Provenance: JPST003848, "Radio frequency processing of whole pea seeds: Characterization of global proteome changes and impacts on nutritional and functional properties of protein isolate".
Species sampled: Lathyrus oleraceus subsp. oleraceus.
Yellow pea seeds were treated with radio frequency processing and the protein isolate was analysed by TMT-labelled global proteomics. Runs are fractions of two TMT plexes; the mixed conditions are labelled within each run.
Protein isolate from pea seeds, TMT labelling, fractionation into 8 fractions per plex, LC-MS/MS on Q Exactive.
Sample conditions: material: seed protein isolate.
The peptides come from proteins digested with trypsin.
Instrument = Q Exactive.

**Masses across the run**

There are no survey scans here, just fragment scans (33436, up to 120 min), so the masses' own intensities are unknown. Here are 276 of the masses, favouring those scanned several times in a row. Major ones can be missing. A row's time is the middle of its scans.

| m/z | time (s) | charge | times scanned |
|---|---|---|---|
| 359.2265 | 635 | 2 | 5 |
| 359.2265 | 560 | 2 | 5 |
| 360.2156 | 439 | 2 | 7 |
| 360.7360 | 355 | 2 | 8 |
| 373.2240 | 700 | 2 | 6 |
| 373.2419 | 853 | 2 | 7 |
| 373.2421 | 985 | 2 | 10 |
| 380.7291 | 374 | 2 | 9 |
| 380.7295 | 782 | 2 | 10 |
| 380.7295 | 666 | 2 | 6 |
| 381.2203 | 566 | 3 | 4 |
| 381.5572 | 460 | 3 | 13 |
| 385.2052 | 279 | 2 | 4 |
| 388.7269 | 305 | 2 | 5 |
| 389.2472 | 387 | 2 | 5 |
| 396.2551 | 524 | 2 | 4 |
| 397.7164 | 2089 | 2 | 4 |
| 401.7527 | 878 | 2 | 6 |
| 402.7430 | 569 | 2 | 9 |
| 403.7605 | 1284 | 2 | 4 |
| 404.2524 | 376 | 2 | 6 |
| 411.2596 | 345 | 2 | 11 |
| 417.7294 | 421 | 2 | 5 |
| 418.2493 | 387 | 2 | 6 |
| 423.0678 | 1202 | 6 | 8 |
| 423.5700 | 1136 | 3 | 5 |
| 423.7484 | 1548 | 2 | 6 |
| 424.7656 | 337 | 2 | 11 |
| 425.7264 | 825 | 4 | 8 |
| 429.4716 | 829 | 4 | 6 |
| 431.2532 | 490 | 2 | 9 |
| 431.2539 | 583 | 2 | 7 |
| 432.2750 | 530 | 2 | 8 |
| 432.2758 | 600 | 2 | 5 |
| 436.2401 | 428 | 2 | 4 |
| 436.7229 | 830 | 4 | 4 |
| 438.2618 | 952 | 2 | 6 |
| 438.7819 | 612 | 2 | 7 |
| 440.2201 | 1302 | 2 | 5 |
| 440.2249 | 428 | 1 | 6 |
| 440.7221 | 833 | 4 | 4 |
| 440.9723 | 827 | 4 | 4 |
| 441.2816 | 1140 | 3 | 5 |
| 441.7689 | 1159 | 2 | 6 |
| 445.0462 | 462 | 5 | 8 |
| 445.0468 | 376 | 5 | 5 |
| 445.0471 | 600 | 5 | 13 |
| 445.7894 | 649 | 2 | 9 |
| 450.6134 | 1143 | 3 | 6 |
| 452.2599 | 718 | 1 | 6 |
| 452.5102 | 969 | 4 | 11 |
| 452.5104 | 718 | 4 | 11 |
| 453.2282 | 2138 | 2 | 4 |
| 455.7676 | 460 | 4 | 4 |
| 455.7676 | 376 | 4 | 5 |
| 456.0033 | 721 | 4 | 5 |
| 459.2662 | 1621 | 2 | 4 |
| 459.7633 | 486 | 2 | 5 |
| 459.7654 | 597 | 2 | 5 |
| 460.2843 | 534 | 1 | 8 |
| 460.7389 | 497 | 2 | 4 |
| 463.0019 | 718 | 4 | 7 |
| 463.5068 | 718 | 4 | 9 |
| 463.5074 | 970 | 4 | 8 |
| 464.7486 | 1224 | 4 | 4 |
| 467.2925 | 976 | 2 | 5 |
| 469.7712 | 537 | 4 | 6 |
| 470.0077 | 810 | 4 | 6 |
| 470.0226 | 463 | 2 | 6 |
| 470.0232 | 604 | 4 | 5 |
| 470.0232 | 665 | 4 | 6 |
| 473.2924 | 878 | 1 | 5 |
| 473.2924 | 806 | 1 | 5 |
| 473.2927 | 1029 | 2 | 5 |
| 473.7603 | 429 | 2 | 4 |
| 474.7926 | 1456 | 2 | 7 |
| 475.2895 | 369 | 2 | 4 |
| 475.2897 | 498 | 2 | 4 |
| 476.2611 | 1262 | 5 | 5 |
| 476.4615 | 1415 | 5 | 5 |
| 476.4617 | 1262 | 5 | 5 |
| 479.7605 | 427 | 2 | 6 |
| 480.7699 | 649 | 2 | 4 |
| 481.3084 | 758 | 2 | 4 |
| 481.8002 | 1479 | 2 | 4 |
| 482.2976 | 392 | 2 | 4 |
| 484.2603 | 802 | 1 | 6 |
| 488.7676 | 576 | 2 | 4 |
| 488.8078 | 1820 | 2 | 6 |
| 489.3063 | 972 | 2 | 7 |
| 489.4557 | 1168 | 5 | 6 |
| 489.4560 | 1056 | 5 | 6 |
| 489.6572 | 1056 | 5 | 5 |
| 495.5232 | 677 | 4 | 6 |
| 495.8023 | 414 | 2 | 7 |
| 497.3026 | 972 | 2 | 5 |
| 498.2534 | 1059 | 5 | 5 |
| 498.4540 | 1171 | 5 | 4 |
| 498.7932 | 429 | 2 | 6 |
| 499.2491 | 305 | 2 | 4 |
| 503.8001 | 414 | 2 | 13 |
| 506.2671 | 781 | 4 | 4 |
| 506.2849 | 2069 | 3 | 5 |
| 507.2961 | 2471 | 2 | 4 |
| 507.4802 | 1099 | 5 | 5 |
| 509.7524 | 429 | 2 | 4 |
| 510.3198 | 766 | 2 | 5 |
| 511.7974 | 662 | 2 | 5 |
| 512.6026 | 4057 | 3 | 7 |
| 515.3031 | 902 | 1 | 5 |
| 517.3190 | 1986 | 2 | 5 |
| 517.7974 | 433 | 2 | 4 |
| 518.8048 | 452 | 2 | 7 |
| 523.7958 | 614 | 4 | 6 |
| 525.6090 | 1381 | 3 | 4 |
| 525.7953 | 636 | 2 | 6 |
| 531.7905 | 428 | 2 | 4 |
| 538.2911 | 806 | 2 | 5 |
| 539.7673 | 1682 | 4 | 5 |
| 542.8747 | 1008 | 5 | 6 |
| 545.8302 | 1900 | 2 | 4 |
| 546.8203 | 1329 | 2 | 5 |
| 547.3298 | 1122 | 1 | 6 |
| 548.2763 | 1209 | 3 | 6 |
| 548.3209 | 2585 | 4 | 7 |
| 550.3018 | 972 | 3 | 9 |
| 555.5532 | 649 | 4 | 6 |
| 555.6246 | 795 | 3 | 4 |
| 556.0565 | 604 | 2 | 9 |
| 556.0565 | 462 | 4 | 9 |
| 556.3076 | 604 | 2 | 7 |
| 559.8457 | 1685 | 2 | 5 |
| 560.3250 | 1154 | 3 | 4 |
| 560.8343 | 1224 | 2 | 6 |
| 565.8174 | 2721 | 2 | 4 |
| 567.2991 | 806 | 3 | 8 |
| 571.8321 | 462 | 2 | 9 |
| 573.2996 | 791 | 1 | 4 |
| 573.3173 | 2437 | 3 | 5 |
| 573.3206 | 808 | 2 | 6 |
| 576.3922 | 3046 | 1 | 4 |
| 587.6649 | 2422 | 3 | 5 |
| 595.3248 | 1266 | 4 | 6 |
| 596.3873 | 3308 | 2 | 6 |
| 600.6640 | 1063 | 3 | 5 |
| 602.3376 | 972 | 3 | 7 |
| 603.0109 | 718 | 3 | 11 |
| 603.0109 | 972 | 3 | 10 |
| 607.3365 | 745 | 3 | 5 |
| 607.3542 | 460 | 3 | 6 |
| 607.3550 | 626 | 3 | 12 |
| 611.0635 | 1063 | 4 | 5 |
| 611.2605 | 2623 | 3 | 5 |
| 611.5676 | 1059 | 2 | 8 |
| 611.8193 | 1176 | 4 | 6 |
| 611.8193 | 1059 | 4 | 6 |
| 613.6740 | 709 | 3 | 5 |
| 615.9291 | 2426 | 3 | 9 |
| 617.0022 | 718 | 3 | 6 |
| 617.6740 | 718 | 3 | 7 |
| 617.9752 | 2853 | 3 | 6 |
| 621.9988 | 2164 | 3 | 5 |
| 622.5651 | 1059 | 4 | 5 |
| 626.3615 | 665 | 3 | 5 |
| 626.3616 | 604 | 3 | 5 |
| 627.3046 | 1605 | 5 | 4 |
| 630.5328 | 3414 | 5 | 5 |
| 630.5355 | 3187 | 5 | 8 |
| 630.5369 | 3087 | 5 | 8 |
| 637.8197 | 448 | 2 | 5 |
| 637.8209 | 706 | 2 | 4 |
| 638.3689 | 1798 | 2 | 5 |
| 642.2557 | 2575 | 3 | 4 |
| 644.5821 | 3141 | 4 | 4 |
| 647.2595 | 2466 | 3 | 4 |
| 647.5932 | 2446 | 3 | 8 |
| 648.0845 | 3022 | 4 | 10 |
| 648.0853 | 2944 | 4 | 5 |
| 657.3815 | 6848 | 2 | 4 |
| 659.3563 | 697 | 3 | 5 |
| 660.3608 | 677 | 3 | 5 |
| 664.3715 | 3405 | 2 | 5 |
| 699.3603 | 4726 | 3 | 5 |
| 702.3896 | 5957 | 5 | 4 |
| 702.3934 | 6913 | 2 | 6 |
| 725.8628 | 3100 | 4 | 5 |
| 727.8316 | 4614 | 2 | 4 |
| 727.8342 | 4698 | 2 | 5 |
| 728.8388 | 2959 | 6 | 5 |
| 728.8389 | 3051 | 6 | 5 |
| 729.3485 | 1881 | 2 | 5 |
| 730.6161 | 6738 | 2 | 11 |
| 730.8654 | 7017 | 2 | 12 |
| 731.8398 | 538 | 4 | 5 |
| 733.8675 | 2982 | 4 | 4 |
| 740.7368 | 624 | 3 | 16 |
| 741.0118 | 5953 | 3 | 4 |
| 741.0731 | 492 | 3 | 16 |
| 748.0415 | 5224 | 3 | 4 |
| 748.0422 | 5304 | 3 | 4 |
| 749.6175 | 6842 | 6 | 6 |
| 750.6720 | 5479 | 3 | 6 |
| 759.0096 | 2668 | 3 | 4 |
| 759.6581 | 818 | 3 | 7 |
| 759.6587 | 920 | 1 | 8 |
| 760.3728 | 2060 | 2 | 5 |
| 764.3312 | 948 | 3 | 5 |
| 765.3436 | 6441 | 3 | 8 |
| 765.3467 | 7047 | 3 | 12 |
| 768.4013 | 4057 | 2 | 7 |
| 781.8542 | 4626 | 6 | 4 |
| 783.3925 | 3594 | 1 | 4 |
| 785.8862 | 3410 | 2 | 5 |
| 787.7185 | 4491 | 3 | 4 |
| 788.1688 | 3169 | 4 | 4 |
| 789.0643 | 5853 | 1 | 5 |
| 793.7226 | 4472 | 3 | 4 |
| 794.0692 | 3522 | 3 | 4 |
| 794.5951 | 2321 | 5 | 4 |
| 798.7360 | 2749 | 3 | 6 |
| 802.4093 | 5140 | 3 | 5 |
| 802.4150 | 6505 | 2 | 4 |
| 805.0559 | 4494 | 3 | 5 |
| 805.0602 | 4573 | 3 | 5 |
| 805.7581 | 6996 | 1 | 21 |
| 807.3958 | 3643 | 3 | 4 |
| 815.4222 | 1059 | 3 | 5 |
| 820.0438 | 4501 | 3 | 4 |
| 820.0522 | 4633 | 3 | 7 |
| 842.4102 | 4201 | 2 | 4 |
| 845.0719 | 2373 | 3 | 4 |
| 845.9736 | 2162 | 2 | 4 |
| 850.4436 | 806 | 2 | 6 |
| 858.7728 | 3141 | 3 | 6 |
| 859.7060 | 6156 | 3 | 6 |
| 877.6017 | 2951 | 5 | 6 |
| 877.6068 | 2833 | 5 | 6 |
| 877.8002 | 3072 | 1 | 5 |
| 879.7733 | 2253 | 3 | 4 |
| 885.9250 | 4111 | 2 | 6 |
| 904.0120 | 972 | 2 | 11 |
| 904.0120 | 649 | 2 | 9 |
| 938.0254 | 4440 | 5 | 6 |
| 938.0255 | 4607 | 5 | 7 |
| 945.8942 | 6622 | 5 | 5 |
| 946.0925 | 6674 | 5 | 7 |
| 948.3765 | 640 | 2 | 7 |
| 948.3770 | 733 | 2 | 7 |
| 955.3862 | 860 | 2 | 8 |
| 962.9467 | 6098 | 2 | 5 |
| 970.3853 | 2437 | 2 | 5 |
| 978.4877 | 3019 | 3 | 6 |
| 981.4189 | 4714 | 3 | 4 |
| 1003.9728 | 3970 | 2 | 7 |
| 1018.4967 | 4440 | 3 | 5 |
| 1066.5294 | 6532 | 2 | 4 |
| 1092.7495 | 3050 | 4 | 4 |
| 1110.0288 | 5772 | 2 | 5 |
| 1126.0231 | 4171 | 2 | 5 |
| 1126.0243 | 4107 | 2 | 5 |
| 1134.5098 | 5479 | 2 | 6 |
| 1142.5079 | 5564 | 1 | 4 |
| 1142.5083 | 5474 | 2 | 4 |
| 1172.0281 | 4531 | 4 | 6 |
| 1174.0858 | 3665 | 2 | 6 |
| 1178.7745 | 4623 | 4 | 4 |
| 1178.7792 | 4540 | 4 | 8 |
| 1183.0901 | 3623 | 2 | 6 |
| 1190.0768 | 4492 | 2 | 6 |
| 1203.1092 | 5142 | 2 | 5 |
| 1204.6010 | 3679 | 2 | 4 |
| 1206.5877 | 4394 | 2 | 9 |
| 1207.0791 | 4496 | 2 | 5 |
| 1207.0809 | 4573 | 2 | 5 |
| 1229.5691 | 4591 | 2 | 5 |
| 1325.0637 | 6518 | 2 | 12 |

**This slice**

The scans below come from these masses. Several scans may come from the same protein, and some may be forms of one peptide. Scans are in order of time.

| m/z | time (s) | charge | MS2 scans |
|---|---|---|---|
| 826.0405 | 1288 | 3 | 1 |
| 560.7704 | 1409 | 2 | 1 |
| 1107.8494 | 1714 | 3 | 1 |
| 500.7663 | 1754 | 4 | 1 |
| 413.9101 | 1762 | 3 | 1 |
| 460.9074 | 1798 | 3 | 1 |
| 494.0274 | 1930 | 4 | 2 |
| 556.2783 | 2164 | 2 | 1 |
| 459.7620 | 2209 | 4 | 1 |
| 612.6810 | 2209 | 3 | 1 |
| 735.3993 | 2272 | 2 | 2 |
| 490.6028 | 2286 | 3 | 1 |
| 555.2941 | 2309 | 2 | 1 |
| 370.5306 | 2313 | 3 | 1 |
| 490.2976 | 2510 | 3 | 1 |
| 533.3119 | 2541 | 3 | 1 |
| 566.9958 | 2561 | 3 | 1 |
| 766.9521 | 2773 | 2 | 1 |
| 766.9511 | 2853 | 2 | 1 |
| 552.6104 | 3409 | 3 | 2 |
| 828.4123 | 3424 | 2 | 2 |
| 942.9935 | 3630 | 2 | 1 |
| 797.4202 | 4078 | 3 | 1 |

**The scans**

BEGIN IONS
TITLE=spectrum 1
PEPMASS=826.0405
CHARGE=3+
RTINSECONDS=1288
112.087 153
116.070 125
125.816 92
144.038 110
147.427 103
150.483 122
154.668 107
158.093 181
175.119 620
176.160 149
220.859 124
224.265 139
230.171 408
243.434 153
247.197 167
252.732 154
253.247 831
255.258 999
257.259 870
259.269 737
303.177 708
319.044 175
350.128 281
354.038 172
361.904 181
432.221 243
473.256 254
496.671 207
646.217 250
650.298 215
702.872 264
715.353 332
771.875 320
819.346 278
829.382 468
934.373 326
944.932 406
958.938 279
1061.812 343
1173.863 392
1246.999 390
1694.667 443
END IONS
Putative peptide: (+229.16)-NENQQGLREEDDEEEEQR (confidence 0.90)
Peak labels: 112.087 imm R-NH3, 158.093 y1-NH3, 175.119 y1, 230.171 tag ion, 303.177 y2, 432.221 y3, 473.256 b2, 715.353 b4, 771.875 b11++, 819.346 y6, 829.382 b12++, 934.373 y7

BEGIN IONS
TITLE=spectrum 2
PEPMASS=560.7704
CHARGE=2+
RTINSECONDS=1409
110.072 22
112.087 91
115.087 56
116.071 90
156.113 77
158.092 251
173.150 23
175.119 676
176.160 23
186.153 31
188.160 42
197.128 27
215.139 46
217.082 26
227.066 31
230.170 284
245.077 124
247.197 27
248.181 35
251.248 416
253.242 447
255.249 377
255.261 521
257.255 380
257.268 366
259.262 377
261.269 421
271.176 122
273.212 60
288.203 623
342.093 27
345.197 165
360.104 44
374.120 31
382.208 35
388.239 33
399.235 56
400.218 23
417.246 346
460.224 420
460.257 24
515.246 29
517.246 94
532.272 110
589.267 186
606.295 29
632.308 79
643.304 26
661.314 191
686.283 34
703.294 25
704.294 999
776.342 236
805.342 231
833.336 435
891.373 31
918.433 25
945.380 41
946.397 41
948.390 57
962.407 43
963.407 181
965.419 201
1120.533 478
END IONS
Putative peptide: (+229.16)-DDEDELR (confidence 0.99)
Peak labels: 112.087 imm R-NH3, 158.092 y1-NH3, 175.119 y1, 217.082 internal DE-CO, 227.066 internal DE-H2O, 230.170 tag ion, 245.077 internal DE, 271.176 y2-NH3, 288.203 y2, 342.093 internal DED-H2O, 345.197 b1, 360.104 internal DED, 374.120 internal EDE, 399.235 y3-H2O, 400.218 y3-NH3, 417.246 y3, 460.224 b2, 515.246 y4-NH3, 532.272 y4, 589.267 b3, 643.304 y5-H2O, 661.314 y5, 686.283 b4-H2O, 704.294 b4, 776.342 y6, 805.342 a5, 833.336 b5, 1120.533 precursor

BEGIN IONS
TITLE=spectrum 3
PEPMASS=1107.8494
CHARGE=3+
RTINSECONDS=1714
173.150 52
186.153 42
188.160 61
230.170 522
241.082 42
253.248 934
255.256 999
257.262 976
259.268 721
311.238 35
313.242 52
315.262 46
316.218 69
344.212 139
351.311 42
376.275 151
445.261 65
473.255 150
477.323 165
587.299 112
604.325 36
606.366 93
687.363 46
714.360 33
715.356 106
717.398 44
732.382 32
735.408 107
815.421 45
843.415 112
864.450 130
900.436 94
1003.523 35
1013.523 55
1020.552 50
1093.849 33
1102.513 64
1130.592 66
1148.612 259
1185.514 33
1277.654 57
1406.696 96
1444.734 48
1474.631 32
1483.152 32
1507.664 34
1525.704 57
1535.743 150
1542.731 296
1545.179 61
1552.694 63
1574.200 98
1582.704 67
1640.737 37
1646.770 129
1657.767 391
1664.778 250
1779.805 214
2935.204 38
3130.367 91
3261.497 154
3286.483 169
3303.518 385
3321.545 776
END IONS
Relative to scan 1, this peptide measures about 845.43 Da heavier. Recurring here: that scan's b2 and b4. Shifted by that mass: scan 1's y1 to 1020.552 (y6 here), y2 to 1148.612 (y7 here), y3 to 1277.654 (y8 here), y6 to 1664.778 (y11 here), y7 to 1779.805 (y12 here).
Putative peptide: (+229.16)-NENQQGLREEDDEEEEQREEETK(+229.16) (confidence 0.99)
Peak labels: 230.170 tag ion, 316.218 a1, 344.212 b1, 376.275 y1, 445.261 a2, 473.255 b2, 477.323 y2, 587.299 b3, 606.366 y3, 687.363 a4, 714.360 b10++, 715.356 b4, 717.398 y4-H2O, 735.408 y4, 815.421 a5, 843.415 b5, 864.450 y5, 900.436 b6, 1003.523 y6-NH3, 1013.523 b7, 1020.552 y6, 1130.592 y7-H2O, 1148.612 y7, 1277.654 y8, 1406.696 y9, 1525.704 b11-NH3, 1535.743 y10, 1542.731 b11, 1640.737 b12-NH3, 1646.770 y11-H2O, 1657.767 b12, 1664.778 y11, 1779.805 y12, 3321.545 precursor

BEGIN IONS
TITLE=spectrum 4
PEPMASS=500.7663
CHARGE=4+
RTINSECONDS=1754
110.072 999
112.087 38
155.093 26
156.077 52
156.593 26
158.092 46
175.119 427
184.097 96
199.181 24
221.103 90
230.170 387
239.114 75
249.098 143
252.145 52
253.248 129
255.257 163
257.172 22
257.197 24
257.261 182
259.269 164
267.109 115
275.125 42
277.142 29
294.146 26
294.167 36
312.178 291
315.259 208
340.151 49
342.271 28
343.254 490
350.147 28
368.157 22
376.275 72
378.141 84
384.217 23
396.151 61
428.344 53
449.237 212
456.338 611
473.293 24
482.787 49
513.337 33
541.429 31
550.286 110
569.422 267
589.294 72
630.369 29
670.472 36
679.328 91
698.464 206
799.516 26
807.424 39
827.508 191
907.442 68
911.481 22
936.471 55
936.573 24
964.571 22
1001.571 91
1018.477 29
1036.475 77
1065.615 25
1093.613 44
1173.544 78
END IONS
Putative peptide: (+229.16)-ILLEEHEK(+100.02)ETHHR (confidence 0.90)
Peak labels: 110.072 imm H, 112.087 imm R-NH3, 156.593 y2++, 158.092 y1-NH3, 175.119 y1, 184.097 y4+++, 221.103 internal TH-H2O, 230.170 tag ion, 239.114 internal TH, 249.098 internal EH-H2O, 267.109 internal EH, 275.125 internal HH, 294.167 y2-H2O, 312.178 y2, 315.259 a1, 343.254 b1, 350.147 internal ETH-H2O, 368.157 internal ETH, 378.141 internal EEH-H2O, 396.151 internal EEH, 428.344 a2, 449.237 y3, 456.338 b2, 482.787 b6++, 541.429 a3, 550.286 y4, 569.422 b3, 670.472 a4, 679.328 y5, 698.464 b4, 799.516 a5, 827.508 b5, 907.442 y6, 936.573 a6, 964.571 b6, 1018.477 y7-H2O, 1036.475 y7, 1065.615 a7, 1093.613 b7, 1173.544 y8

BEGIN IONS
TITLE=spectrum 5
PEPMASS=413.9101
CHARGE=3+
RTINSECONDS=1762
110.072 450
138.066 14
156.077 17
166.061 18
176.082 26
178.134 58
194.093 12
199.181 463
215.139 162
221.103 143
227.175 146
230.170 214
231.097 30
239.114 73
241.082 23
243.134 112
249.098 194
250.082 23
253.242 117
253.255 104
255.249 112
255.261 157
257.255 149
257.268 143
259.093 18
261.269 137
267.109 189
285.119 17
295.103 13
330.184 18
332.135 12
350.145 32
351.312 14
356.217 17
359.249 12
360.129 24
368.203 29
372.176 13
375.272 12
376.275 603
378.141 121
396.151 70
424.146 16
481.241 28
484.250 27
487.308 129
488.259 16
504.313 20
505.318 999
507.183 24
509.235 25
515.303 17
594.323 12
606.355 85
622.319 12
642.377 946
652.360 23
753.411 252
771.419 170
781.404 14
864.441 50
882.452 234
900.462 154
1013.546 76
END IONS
Putative peptide: ILLEEHEK(+229.16) (confidence 0.99)
Peak labels: 110.072 imm H, 199.181 a2, 215.139 internal LE-CO, 227.175 b2, 230.170 tag ion, 231.097 internal EE-CO, 239.114 internal EH-CO, 241.082 internal EE-H2O, 243.134 internal LE, 249.098 internal EH-H2O, 259.093 internal EE, 267.109 internal EH, 356.217 internal LLE, 359.249 y1-NH3, 368.203 b6++, 372.176 internal LEE, 376.275 y1, 378.141 internal EEH-H2O, 396.151 internal EEH, 487.308 y2-H2O, 505.318 y2, 509.235 internal LEEH, 642.377 y3, 753.411 y4-H2O, 771.419 y4, 864.441 b7, 882.452 y5-H2O, 900.462 y5, 1013.546 y6

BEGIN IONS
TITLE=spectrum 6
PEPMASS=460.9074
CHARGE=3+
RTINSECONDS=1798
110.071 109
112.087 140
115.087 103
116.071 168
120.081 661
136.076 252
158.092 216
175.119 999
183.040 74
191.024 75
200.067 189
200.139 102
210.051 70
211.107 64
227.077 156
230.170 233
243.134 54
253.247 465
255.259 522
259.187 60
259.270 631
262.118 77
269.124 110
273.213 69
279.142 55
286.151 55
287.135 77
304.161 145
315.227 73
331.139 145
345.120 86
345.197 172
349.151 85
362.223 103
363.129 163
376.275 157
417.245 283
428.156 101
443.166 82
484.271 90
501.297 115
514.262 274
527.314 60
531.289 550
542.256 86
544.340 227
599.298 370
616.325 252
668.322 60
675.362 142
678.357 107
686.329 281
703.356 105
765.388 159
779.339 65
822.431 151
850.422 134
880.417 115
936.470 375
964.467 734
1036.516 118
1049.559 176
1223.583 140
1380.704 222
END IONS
Putative peptide: (+229.16)-DRDSFNLER (confidence 0.99)
Peak labels: 112.087 imm R-NH3, 120.081 imm F, 158.092 y1-NH3, 175.119 y1, 230.170 tag ion, 243.134 internal LE, 262.118 internal FN, 286.151 y2-H2O, 287.135 y2-NH3, 304.161 y2, 331.139 internal SFN-H2O, 345.197 b1, 349.151 internal SFN, 417.245 y3, 484.271 b2-NH3, 501.297 b2, 514.262 y4-NH3, 531.289 y4, 599.298 b3-NH3, 616.325 b3, 675.362 a4, 678.357 y5, 686.329 b4-NH3, 703.356 b4, 765.388 y6, 822.431 a5, 850.422 b5, 880.417 y7, 936.470 a6, 964.467 b6, 1036.516 y8, 1380.704 precursor

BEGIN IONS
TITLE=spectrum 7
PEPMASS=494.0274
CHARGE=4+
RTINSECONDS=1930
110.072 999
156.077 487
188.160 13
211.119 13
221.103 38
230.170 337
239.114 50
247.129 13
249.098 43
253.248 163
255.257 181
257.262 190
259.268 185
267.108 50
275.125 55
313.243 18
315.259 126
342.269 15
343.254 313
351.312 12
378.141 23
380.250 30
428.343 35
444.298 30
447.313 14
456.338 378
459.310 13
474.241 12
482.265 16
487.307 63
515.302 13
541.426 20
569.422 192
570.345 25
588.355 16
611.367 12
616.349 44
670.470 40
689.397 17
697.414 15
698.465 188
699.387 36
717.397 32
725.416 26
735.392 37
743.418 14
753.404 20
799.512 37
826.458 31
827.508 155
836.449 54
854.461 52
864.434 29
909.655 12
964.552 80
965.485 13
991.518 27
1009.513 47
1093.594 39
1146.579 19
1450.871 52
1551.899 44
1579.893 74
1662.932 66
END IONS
Against scan 4, this peptide measures about 26.96 Da lighter. Shared peaks include that scan's b1, b2, b3, b4, b5, b6 and b7. Shifted by that mass: that scan's y7 to 1009.513 (y6 here), y8 to 1146.579 (y7 here).
Putative peptide: (+229.16)-ILLEEHEK(+229.16)ETHH (confidence 0.99)
Peak labels: 110.072 imm H, 156.077 y1, 211.119 internal TH-CO, 221.103 internal TH-H2O, 230.170 tag ion, 239.114 internal TH, 249.098 internal EH-H2O, 267.108 internal EH, 275.125 y2-H2O, 315.259 a1, 343.254 b1, 428.343 a2, 456.338 b2, 459.310 internal EK(+229.16)-CO, 487.307 internal EK(+229.16), 541.426 a3, 569.422 b3, 570.345 internal K(+229.16)ET-H2O, 588.355 internal K(+229.16)ET, 616.349 internal EK(+229.16)E, 670.470 a4, 698.465 b4, 717.397 internal EK(+229.16)ET, 725.416 internal K(+229.16)ETH, 753.404 internal EHEK(+229.16), 799.512 a5, 827.508 b5, 964.552 b6, 991.518 y6-H2O, 1009.513 y6, 1093.594 b7, 1146.579 y7, 1450.871 b8, 1579.893 b9, 1662.932 b10-H2O

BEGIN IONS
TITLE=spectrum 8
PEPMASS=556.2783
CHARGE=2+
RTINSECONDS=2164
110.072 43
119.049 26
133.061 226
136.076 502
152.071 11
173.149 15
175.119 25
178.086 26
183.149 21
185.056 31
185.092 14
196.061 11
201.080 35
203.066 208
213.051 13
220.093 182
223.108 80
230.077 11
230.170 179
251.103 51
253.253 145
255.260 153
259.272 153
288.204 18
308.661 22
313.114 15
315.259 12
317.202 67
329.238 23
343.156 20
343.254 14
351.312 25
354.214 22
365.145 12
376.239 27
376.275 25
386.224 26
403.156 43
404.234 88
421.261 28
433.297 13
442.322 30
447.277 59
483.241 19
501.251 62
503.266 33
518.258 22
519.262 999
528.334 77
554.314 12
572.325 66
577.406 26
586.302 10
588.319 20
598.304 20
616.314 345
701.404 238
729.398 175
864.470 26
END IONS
Putative peptide: (+229.16)-SSDPIYSN (confidence 0.99)
Peak labels: 133.061 y1, 136.076 imm Y, 203.066 y2-NH3, 220.093 y2, 223.108 internal YS-CO, 230.170 tag ion, 251.103 internal YS, 317.202 b1, 365.145 y3-H2O, 376.239 a2, 386.224 b2-H2O, 404.234 b2, 501.251 b3-H2O, 519.262 b3, 588.319 a4, 598.304 b4-H2O, 616.314 b4, 701.404 a5, 729.398 b5

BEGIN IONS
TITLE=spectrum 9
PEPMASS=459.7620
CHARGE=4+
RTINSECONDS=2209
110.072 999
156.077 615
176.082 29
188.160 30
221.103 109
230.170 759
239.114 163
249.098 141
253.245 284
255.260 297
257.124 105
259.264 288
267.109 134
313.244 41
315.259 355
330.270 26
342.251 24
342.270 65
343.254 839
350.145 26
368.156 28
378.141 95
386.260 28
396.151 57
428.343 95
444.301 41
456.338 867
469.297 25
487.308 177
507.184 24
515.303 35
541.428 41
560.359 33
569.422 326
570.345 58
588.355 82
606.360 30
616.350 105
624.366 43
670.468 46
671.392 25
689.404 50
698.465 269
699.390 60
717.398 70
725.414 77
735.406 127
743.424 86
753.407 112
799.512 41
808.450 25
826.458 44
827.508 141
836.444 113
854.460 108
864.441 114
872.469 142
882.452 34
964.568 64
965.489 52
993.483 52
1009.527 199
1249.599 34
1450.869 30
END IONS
Relative to scan 7, this peptide measures about 137.06 Da lighter. Recurring here: that scan's b1, b2, b3, b4, b5, b6, b8 and y1. Moved by the same mass: scan 7's y6 to 872.469 (y5 here), y7 to 1009.527 (y6 here).
Putative peptide: (+229.16)-ILLEEHEK(+229.16)ETH (confidence 0.99)
Peak labels: 110.072 imm H, 156.077 y1, 230.170 tag ion, 239.114 y2-H2O, 249.098 internal EH-H2O, 257.124 y2, 267.109 internal EH, 315.259 a1, 343.254 b1, 368.156 y3-H2O, 378.141 internal EEH-H2O, 396.151 internal EEH, 428.343 a2, 456.338 b2, 469.297 internal EK(+229.16)-H2O, 487.308 internal EK(+229.16), 541.428 a3, 569.422 b3, 570.345 internal K(+229.16)ET-H2O, 588.355 internal K(+229.16)ET, 606.360 internal HEK(+229.16)-H2O, 616.350 internal EK(+229.16)E, 624.366 internal HEK(+229.16), 670.468 a4, 698.465 b4, 717.398 internal EK(+229.16)ET, 725.414 y4-H2O, 743.424 y4, 753.407 internal EHEK(+229.16), 799.512 a5, 827.508 b5, 854.460 y5-H2O, 872.469 y5, 964.568 b6, 1009.527 y6, 1249.599 y8-H2O, 1450.869 b8

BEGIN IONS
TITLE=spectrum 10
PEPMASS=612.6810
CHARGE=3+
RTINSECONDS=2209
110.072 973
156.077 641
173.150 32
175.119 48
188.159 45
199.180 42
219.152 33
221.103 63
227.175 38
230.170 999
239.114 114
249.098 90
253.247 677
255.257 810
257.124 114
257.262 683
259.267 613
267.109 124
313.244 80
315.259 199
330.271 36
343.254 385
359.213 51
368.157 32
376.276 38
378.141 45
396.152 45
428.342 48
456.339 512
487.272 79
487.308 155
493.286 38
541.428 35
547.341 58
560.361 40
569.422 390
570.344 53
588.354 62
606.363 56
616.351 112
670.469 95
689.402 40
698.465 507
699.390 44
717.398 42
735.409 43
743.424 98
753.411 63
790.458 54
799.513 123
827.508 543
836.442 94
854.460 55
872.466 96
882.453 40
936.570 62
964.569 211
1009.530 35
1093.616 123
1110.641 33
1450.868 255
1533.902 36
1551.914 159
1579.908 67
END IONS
The same neutral mass as scan 9, in a different charge state and at about the same time. Shared peaks include that scan's b5, b6, b8, y1, y2, y4, y5 and y6.
Putative peptide: (+229.16)-ILLEEHEK(+229.16)ETH (confidence 0.99)
Peak labels: 110.072 imm H, 156.077 y1, 199.180 internal LL-CO, 227.175 internal LL, 230.170 tag ion, 239.114 y2-H2O, 249.098 internal EH-H2O, 257.124 y2, 267.109 internal EH, 315.259 a1, 343.254 b1, 368.157 y3-H2O, 378.141 internal EEH-H2O, 396.152 internal EEH, 428.342 a2, 456.339 b2, 487.308 internal EK(+229.16), 541.428 a3, 569.422 b3, 570.344 internal K(+229.16)ET-H2O, 588.354 internal K(+229.16)ET, 616.351 internal EK(+229.16)E, 670.469 a4, 698.465 b4, 717.398 internal EK(+229.16)ET, 743.424 y4, 753.411 internal EHEK(+229.16), 790.458 b9++, 799.513 a5, 827.508 b5, 854.460 y5-H2O, 872.466 y5, 936.570 a6, 964.569 b6, 1009.530 y6, 1093.616 b7, 1450.868 b8, 1551.914 a9, 1579.908 b9

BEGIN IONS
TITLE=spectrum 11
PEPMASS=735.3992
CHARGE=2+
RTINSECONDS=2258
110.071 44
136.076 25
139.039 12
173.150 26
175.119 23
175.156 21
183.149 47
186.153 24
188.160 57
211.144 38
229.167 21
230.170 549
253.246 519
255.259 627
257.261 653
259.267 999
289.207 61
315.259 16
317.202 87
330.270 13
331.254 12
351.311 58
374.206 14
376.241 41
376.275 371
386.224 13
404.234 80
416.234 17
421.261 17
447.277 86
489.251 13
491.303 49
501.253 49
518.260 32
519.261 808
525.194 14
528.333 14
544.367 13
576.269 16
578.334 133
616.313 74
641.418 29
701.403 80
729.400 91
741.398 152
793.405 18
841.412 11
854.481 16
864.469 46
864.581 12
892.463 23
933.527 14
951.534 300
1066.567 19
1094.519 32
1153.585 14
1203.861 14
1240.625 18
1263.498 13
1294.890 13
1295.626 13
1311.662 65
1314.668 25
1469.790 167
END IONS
Compared with scan 8, this peptide measures about 358.24 Da heavier. The peaks in common include scan 8's b1, b2, b3, b4 and b5. Shifted by that mass: scan 8's y1 to 491.303 (y2 here), y2 to 578.334 (y3 here).
Putative peptide: (+229.16)-SSDPIYSN(+0.98)K(+229.16) (confidence 0.99)
Peak labels: 136.076 imm Y, 230.170 tag ion, 289.207 a1, 317.202 b1, 374.206 internal PIY, 376.241 a2, 376.275 y1, 386.224 b2-H2O, 404.234 b2, 491.303 y2, 501.253 b3-H2O, 519.261 b3, 576.269 internal PIYSN(+0.98), 578.334 y3, 616.313 b4, 701.403 a5, 729.400 b5, 741.398 y4, 854.481 y5, 864.469 a6, 892.463 b6, 933.527 y6-H2O, 951.534 y6, 1066.567 y7, 1094.519 b8, 1153.585 y8, 1469.790 precursor

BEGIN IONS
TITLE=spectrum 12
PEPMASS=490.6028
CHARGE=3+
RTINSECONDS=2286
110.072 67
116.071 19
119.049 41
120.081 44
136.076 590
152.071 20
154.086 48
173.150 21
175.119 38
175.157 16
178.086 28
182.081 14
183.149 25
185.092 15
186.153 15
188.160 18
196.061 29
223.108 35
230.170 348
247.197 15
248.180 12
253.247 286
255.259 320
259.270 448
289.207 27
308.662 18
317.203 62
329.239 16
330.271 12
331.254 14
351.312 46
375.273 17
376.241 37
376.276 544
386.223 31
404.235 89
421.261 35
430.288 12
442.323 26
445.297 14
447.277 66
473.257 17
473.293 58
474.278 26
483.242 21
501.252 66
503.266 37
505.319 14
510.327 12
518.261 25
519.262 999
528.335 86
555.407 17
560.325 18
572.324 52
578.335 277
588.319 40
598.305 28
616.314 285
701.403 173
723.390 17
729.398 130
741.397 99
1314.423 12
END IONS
Same neutral mass as scan 11, in a different charge state and at about the same time. Shared peaks include that scan's b1, b2, b3, b4, b5, y1, y3 and y4.
Putative peptide: (+229.16)-SSDPIYSN(+0.98)K(+229.16) (confidence 0.99)
Peak labels: 136.076 imm Y, 230.170 tag ion, 289.207 a1, 317.203 b1, 376.241 a2, 376.276 y1, 386.223 b2-H2O, 404.235 b2, 473.293 y2-H2O, 474.278 y2-NH3, 501.252 b3-H2O, 519.262 b3, 560.325 y3-H2O, 578.335 y3, 588.319 a4, 598.305 b4-H2O, 616.314 b4, 701.403 a5, 723.390 y4-H2O, 729.398 b5, 741.397 y4

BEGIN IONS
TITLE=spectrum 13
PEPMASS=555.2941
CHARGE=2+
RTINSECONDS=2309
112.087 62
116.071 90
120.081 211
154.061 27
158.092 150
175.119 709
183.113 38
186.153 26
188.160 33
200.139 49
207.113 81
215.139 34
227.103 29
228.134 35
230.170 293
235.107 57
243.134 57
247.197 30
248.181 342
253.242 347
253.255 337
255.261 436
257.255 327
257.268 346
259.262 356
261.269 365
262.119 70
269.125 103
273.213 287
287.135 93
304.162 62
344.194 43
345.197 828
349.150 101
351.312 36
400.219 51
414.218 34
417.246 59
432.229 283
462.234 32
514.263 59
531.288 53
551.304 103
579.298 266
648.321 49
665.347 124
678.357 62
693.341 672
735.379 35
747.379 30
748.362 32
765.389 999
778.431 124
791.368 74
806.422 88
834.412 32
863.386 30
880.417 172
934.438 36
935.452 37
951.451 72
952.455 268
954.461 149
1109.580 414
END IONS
Against scan 6, the neutral mass is about 271.13 Da lighter. Recurring here: scan 6's b1, y1, y2, y3, y4, y5 and y6. Moved by the same mass: that scan's b4 to 432.229 (b2 here), b5 to 579.298 (b3 here), b6 to 693.341 (b4 here).
Putative peptide: (+229.16)-DSFNLER (confidence 0.99)
Peak labels: 112.087 imm R-NH3, 120.081 imm F, 158.092 y1-NH3, 175.119 y1, 200.139 internal NL-CO, 207.113 internal SF-CO, 215.139 internal LE-CO, 228.134 internal NL, 230.170 tag ion, 235.107 internal SF, 243.134 internal LE, 262.119 internal FN, 287.135 y2-NH3, 304.162 y2, 345.197 b1, 349.150 internal SFN, 400.219 y3-NH3, 414.218 b2-H2O, 417.246 y3, 432.229 b2, 462.234 internal SFNL, 514.263 y4-NH3, 531.288 y4, 551.304 a3, 579.298 b3, 665.347 a4, 678.357 y5, 693.341 b4, 747.379 y6-H2O, 748.362 y6-NH3, 765.389 y6, 778.431 a5, 806.422 b5, 1109.580 precursor

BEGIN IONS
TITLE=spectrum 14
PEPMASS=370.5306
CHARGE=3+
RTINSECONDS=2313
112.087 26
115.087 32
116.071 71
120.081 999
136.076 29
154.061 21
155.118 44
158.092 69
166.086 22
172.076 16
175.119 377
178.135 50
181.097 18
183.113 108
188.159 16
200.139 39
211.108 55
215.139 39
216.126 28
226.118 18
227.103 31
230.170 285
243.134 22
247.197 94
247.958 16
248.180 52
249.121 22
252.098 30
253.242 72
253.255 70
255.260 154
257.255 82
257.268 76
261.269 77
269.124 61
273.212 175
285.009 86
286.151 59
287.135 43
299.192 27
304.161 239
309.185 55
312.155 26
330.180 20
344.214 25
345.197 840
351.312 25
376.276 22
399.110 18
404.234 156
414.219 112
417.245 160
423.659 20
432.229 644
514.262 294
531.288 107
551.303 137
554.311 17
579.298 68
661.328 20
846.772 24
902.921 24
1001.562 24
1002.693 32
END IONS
The same neutral mass as scan 13, at another charge and at about the same time. Recurring here: that scan's b1, b2, b3, y1, y2, y3 and y4.
Putative peptide: (+229.16)-DSFNLER (confidence 0.99)
Peak labels: 112.087 imm R-NH3, 120.081 imm F, 158.092 y1-NH3, 175.119 y1, 215.139 internal LE-CO, 230.170 tag ion, 243.134 internal LE, 286.151 y2-H2O, 287.135 y2-NH3, 304.161 y2, 345.197 b1, 404.234 a2, 414.219 b2-H2O, 417.245 y3, 432.229 b2, 514.262 y4-NH3, 531.288 y4, 551.303 a3, 579.298 b3, 661.328 y5-NH3

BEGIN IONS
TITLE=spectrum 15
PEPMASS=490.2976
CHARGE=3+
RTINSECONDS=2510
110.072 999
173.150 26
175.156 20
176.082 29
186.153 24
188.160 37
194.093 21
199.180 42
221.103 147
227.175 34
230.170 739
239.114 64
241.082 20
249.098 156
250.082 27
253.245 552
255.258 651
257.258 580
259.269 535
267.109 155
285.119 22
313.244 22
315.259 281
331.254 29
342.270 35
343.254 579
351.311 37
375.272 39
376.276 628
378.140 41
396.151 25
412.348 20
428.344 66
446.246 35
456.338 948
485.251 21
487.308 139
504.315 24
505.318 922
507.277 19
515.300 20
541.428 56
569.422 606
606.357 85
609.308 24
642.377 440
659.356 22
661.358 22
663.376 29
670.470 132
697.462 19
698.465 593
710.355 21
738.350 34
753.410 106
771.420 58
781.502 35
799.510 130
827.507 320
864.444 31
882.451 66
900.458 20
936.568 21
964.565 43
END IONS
Against scan 5, this peptide measures about 229.16 Da heavier. Shared peaks include scan 5's y1, y2, y3, y4 and y5. Shifted by that mass: that scan's b2 to 456.338.
Putative peptide: (+229.16)-ILLEEHEK(+229.16) (confidence 0.99)
Peak labels: 110.072 imm H, 199.180 internal LL-CO, 227.175 internal LL, 230.170 tag ion, 239.114 internal EH-CO, 249.098 internal EH-H2O, 267.109 internal EH, 315.259 a1, 343.254 b1, 376.276 y1, 378.140 internal EEH-H2O, 396.151 internal EEH, 428.344 a2, 456.338 b2, 487.308 y2-H2O, 505.318 y2, 507.277 y6++, 541.428 a3, 569.422 b3, 642.377 y3, 670.470 a4, 698.465 b4, 753.410 y4-H2O, 771.420 y4, 799.510 a5, 827.507 b5, 882.451 y5-H2O, 900.458 y5, 936.568 a6, 964.565 b6

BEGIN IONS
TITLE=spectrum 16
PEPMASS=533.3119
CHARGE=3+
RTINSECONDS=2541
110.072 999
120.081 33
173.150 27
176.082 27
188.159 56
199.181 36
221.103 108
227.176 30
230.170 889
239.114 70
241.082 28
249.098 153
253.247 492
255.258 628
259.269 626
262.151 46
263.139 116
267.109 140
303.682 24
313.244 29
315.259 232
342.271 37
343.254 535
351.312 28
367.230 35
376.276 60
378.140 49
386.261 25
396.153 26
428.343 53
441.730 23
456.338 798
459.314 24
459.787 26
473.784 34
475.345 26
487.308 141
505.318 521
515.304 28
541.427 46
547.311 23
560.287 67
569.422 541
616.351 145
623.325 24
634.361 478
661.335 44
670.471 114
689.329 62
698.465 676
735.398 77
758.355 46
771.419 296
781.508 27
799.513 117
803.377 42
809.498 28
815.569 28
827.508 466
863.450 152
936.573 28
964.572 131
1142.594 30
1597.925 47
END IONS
Against scan 15, this peptide measures about 129.04 Da heavier. Recurring here: scan 15's b1, b2, b3, b4, b5 and b6. Shifted by that mass: that scan's y1 to 505.318 (y2 here), y2 to 634.361 (y3 here), y3 to 771.419 (y4 here).
Putative peptide: (+229.16)-ILLEEHEK(+229.16)E (confidence 0.99)
Peak labels: 110.072 imm H, 199.181 internal LL-CO, 227.176 internal LL, 230.170 tag ion, 239.114 internal EH-CO, 249.098 internal EH-H2O, 267.109 internal EH, 315.259 a1, 343.254 b1, 378.140 internal EEH-H2O, 396.153 internal EEH, 428.343 a2, 441.730 y5-H2O++, 456.338 b2, 473.784 b6-H2O++, 487.308 y2-H2O, 505.318 y2, 541.427 a3, 547.311 b7++, 569.422 b3, 616.351 y3-H2O, 634.361 y3, 670.471 a4, 698.465 b4, 771.419 y4, 799.513 a5, 809.498 b5-H2O, 827.508 b5, 936.573 a6, 964.572 b6, 1142.594 y7, 1597.925 precursor

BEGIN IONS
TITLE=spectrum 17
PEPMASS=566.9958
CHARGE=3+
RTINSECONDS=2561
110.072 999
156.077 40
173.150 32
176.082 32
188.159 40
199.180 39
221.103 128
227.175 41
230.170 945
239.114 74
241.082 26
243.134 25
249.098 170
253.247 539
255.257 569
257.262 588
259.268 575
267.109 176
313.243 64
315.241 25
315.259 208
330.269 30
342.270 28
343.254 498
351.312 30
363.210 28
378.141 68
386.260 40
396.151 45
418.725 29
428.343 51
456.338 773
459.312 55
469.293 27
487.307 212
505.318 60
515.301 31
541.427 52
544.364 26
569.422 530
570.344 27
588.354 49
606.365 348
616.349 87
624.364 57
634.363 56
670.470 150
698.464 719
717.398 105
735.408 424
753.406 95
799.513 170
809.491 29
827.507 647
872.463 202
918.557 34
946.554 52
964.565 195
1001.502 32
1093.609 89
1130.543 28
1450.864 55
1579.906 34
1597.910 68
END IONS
Against scan 16, the neutral mass is about 101.05 Da heavier. Recurring here: scan 16's b1, b2, b3, b4, b5 and b6. Shifted by that mass: that scan's y2 to 606.365 (y3 here), y3 to 735.408 (y4 here), y4 to 872.463 (y5 here).
Putative peptide: (+229.16)-ILLEEHEK(+229.16)ET (confidence 0.99)
Peak labels: 110.072 imm H, 199.180 internal LL-CO, 227.175 internal LL, 230.170 tag ion, 239.114 internal EH-CO, 243.134 internal LE, 249.098 internal EH-H2O, 267.109 internal EH, 315.259 a1, 343.254 b1, 378.141 internal EEH-H2O, 396.151 internal EEH, 428.343 a2, 456.338 b2, 459.312 internal EK(+229.16)-CO, 487.307 internal EK(+229.16), 541.427 a3, 569.422 b3, 588.354 y3-H2O, 606.365 y3, 616.349 internal EK(+229.16)E, 624.364 internal HEK(+229.16), 670.470 a4, 698.464 b4, 717.398 y4-H2O, 735.408 y4, 753.406 internal EHEK(+229.16), 799.513 a5, 809.491 b5-H2O, 827.507 b5, 872.463 y5, 946.554 b6-H2O, 964.565 b6, 1001.502 y6, 1093.609 b7, 1130.543 y7, 1450.864 b8, 1579.906 b9

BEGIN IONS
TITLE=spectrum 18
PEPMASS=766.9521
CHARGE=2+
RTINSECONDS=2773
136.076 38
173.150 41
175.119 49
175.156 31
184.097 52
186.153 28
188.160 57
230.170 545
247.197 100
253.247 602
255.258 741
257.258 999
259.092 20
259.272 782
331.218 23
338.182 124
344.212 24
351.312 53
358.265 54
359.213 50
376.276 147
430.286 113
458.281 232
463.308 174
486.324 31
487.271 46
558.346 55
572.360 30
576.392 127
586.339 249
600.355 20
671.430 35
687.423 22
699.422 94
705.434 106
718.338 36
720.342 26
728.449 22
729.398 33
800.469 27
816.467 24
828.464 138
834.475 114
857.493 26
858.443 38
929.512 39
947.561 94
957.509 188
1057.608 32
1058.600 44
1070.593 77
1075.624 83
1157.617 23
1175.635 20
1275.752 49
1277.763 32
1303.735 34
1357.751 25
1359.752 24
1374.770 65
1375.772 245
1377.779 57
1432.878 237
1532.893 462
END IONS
Putative peptide: (+229.16)-K(+100.02)QIEELSK(+229.16) (confidence 0.90)
Peak labels: 230.170 tag ion, 344.212 y4-H2O++, 358.265 y1-H2O, 376.276 y1, 430.286 a1, 458.281 b1, 463.308 y2, 558.346 a2, 576.392 y3, 586.339 b2, 671.430 a3, 687.423 y4-H2O, 699.422 b3, 705.434 y4, 800.469 a4, 816.467 y5-H2O, 828.464 b4, 834.475 y5, 929.512 a5, 947.561 y6, 957.509 b5, 1057.608 y7-H2O, 1058.600 y7-NH3, 1070.593 b6, 1075.624 y7, 1157.617 b7, 1532.893 precursor

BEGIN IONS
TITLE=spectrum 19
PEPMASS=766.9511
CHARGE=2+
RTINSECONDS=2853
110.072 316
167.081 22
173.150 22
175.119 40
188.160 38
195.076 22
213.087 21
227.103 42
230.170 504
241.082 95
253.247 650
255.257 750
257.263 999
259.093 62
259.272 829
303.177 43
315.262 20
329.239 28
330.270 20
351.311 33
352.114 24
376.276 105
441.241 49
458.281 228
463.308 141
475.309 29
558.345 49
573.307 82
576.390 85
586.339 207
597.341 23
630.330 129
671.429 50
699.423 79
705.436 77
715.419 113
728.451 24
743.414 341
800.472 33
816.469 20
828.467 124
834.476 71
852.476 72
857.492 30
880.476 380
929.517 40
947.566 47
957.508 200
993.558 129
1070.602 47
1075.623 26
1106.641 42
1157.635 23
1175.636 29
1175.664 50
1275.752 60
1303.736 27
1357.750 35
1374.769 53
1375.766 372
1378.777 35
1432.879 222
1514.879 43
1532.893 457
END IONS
The same precursor as scan 18. Recurring here: scan 18's b7, y1, y2, y3, y4, y5, y6 and y7.
Putative peptide: (+229.16)-K(+100.02)QIEELSK(+229.16) (confidence 0.90)
Peak labels: 230.170 tag ion, 376.276 y1, 458.281 b1, 463.308 y2, 558.345 a2, 576.390 y3, 586.339 b2, 671.429 a3, 699.423 b3, 705.436 y4, 800.472 a4, 816.469 y5-H2O, 828.467 b4, 834.476 y5, 929.517 a5, 947.566 y6, 957.508 b5, 1070.602 b6, 1075.623 y7, 1157.635 b7, 1532.893 precursor

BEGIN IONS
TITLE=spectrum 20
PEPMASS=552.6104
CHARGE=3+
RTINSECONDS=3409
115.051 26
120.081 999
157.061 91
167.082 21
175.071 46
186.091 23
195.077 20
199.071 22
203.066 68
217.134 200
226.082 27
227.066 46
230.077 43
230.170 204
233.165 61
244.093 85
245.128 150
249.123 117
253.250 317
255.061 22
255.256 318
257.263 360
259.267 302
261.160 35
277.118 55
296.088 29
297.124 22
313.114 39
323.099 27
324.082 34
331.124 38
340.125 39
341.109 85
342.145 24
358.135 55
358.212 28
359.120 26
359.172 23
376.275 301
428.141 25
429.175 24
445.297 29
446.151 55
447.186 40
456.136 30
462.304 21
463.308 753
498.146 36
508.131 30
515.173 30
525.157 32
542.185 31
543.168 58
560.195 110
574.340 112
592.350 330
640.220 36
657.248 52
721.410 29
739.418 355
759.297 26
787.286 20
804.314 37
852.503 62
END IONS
Putative peptide: SDQDNPFIFESK(+229.16) (confidence 0.99)
Peak labels: 120.081 imm F, 175.071 a2, 203.066 b2, 217.134 internal PF-CO, 230.077 internal DN, 230.170 tag ion, 233.165 internal FI-CO, 244.093 internal DQ, 245.128 internal PF, 249.123 internal FE-CO, 261.160 internal FI, 277.118 internal FE, 313.114 b3-H2O, 331.124 b3, 358.135 internal QDN, 358.212 internal PFI, 359.120 internal DQD, 359.172 internal NPF, 376.275 y1, 428.141 b4-H2O, 445.297 y2-H2O, 446.151 b4, 463.308 y2, 542.185 b5-H2O, 543.168 b5-NH3, 560.195 b5, 574.340 y3-H2O, 592.350 y3, 640.220 b6-NH3, 657.248 b6, 721.410 y4-H2O, 739.418 y4, 787.286 b7-NH3, 804.314 b7, 852.503 y5

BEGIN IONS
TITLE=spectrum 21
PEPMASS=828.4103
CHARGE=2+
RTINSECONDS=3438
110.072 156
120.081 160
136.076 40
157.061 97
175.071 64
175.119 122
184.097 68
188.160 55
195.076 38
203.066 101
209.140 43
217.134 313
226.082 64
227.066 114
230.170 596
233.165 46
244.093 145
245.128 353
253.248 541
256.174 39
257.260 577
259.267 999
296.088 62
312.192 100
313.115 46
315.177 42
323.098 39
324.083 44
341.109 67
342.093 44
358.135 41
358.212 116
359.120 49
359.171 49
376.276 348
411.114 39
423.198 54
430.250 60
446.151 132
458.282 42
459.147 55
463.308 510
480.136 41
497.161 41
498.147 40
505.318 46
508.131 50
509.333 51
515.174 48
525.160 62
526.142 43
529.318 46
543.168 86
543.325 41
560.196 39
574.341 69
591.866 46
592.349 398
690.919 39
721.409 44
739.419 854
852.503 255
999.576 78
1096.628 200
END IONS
Same neutral mass as scan 20, in a different charge state and at about the same time. Recurring here: scan 20's b2, b4, b5, y1, y2, y3, y4 and y5.
Putative peptide: SDQDNPFIFESK(+229.16) (confidence 0.99)
Peak labels: 120.081 imm F, 175.071 a2, 203.066 b2, 230.170 tag ion, 313.115 b3-H2O, 358.135 internal QDN, 358.212 internal PFI, 359.120 internal DQD, 359.171 internal NPF, 376.276 y1, 446.151 b4, 463.308 y2, 543.168 b5-NH3, 560.196 b5, 574.341 y3-H2O, 592.349 y3, 721.409 y4-H2O, 739.419 y4, 852.503 y5, 999.576 y6, 1096.628 y7

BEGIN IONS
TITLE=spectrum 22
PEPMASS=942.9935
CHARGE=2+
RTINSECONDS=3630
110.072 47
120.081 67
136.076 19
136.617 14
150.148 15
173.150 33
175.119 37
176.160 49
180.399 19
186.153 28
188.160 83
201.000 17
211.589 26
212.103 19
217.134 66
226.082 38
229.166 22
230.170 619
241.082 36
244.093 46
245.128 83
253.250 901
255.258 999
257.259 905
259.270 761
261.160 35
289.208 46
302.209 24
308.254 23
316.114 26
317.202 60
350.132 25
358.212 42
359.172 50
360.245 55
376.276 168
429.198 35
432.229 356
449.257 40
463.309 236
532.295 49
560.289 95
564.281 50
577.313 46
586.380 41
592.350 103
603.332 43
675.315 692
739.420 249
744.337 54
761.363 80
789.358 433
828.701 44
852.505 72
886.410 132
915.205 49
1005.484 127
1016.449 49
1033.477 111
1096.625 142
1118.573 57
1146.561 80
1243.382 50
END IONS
Against scan 20, this peptide measures about 229.16 Da heavier. The peaks in common include scan 20's y1, y2, y3, y4 and y5. Shifted by that mass: scan 20's b2 to 432.229, b3 to 560.289, b4 to 675.315, b5 to 789.358, b6 to 886.410.
Putative peptide: (+229.16)-SDQDNPFIFESK(+229.16) (confidence 0.99)
Peak labels: 120.081 imm F, 230.170 tag ion, 289.208 a1, 317.202 b1, 358.212 internal PFI, 359.172 internal NPF, 376.276 y1, 432.229 b2, 463.309 y2, 532.295 a3, 560.289 b3, 592.350 y3, 675.315 b4, 739.420 y4, 761.363 a5, 789.358 b5, 852.505 y5, 886.410 b6, 1005.484 a7, 1016.449 b7-NH3, 1033.477 b7, 1096.625 y7, 1118.573 a8, 1146.561 b8

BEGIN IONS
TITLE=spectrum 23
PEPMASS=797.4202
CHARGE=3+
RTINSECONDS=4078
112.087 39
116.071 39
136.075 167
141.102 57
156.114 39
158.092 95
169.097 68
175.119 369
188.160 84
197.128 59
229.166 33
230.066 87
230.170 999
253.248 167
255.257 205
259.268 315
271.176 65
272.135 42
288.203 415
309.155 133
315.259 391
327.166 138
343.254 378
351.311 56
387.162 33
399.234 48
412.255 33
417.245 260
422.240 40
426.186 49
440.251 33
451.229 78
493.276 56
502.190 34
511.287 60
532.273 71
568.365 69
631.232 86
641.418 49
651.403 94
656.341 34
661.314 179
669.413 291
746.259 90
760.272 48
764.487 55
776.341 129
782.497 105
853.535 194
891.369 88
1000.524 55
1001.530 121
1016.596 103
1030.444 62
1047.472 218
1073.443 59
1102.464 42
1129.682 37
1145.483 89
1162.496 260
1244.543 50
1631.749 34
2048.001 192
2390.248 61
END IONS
Against scan 2, this peptide measures about 1269.71 Da heavier. The peaks in common include that scan's y1, y2, y3, y4, y5 and y6.
Putative peptide: (+229.16)-LPAGTIAYLVN(+0.98)RDDEDELR (confidence 0.95)
Peak labels: 112.087 imm R-NH3, 136.075 imm Y, 141.102 internal PA-CO, 158.092 y1-NH3, 169.097 internal PA, 175.119 y1, 230.170 tag ion, 271.176 y2-NH3, 272.135 internal N(+0.98)R, 288.203 y2, 315.259 a1, 327.166 internal PAGT, 343.254 b1, 387.162 internal N(+0.98)RD, 399.234 y3-H2O, 417.245 y3, 440.251 internal PAGTI, 502.190 internal N(+0.98)RDD, 511.287 internal PAGTIA, 532.273 y4, 568.365 b4, 641.418 a5, 651.403 b5-H2O, 661.314 y5, 669.413 b5, 764.487 b6-H2O, 776.341 y6, 782.497 b6, 853.535 b7, 891.369 y7, 1016.596 b8, 1030.444 y8-NH3, 1047.472 y8, 1129.682 b9, 1162.496 y9, 1244.543 y10-NH3, 2048.001 y18, 2390.248 precursor

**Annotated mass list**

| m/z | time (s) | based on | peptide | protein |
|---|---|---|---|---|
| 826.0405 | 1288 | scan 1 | (+229.16)-NENQQGLREEDDEEEEQR | Cupin type-1 domain-containing protein (A0A9D5AEW2) |
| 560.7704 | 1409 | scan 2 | (+229.16)-DDEDELR | Cupin type-1 domain-containing protein (A0A9D5AEW2) |
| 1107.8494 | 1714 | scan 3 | (+229.16)-NENQQGLREEDDEEEEQREEETK(+229.16) | Cupin type-1 domain-containing protein (A0A9D5AEW2) |
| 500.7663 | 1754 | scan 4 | (+229.16)-ILLEEHEK(+100.02)ETHHR | Cupin type-1 domain-containing protein (A0A9D5AEW2) |
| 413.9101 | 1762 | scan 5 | ILLEEHEK(+229.16) | Cupin type-1 domain-containing protein (A0A9D5AEW2) |
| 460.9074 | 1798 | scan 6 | (+229.16)-DRDSFNLER | Cupin type-1 domain-containing protein (A0A9D5AEW2) |
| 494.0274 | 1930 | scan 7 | (+229.16)-ILLEEHEK(+229.16)ETHH | Cupin type-1 domain-containing protein (A0A9D5AEW2) |
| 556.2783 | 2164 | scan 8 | (+229.16)-SSDPIYSN | Cupin type-1 domain-containing protein (A0A9D5AEW2) |
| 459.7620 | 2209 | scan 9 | (+229.16)-ILLEEHEK(+229.16)ETH | Cupin type-1 domain-containing protein (A0A9D5AEW2) |
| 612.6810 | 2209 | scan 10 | (+229.16)-ILLEEHEK(+229.16)ETH | Cupin type-1 domain-containing protein (A0A9D5AEW2) |
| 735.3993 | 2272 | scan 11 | (+229.16)-SSDPIYSN(+0.98)K(+229.16) | Cupin type-1 domain-containing protein (A0A9D5AEW2) |
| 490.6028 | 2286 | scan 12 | (+229.16)-SSDPIYSN(+0.98)K(+229.16) | Cupin type-1 domain-containing protein (A0A9D5AEW2) |
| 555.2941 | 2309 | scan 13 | (+229.16)-DSFNLER | Cupin type-1 domain-containing protein (A0A9D5AEW2) |
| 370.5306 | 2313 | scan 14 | (+229.16)-DSFNLER | Cupin type-1 domain-containing protein (A0A9D5AEW2) |
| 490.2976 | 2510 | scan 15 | (+229.16)-ILLEEHEK(+229.16) | Cupin type-1 domain-containing protein (A0A9D5AEW2) |
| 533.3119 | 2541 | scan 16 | (+229.16)-ILLEEHEK(+229.16)E | Cupin type-1 domain-containing protein (A0A9D5AEW2) |
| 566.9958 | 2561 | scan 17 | (+229.16)-ILLEEHEK(+229.16)ET | Cupin type-1 domain-containing protein (A0A9D5AEW2) |
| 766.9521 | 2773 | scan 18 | (+229.16)-K(+100.02)QIEELSK(+229.16) | Cupin type-1 domain-containing protein (A0A9D5AEW2) |
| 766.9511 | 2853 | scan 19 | (+229.16)-K(+100.02)QIEELSK(+229.16) | Cupin type-1 domain-containing protein (A0A9D5AEW2) |
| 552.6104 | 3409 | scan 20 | SDQDNPFIFESK(+229.16) | Cupin type-1 domain-containing protein (A0A9D5AEW2) |
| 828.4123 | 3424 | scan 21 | SDQDNPFIFESK(+229.16) | Cupin type-1 domain-containing protein (A0A9D5AEW2) |
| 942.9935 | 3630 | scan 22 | (+229.16)-SDQDNPFIFESK(+229.16) | Cupin type-1 domain-containing protein (A0A9D5AEW2) |
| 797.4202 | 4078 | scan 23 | (+229.16)-LPAGTIAYLVN(+0.98)RDDEDELR | Cupin type-1 domain-containing protein (A0A9D5AEW2) |

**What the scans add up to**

- Scans 1, 2, 3, 4, 5, 6, 7, 8, 9, 10, 11, 12, 13, 14, 15, 16, 17, 18, 19, 20, 21, 22 and 23: 16 peptides of Cupin type-1 domain-containing protein (KIW84_050650, A0A9D5AEW2). These scans cover residues 30-41, 113-121, 127-145, 196-208, 230-237, 258-266 and 327-349 of its 463 residues.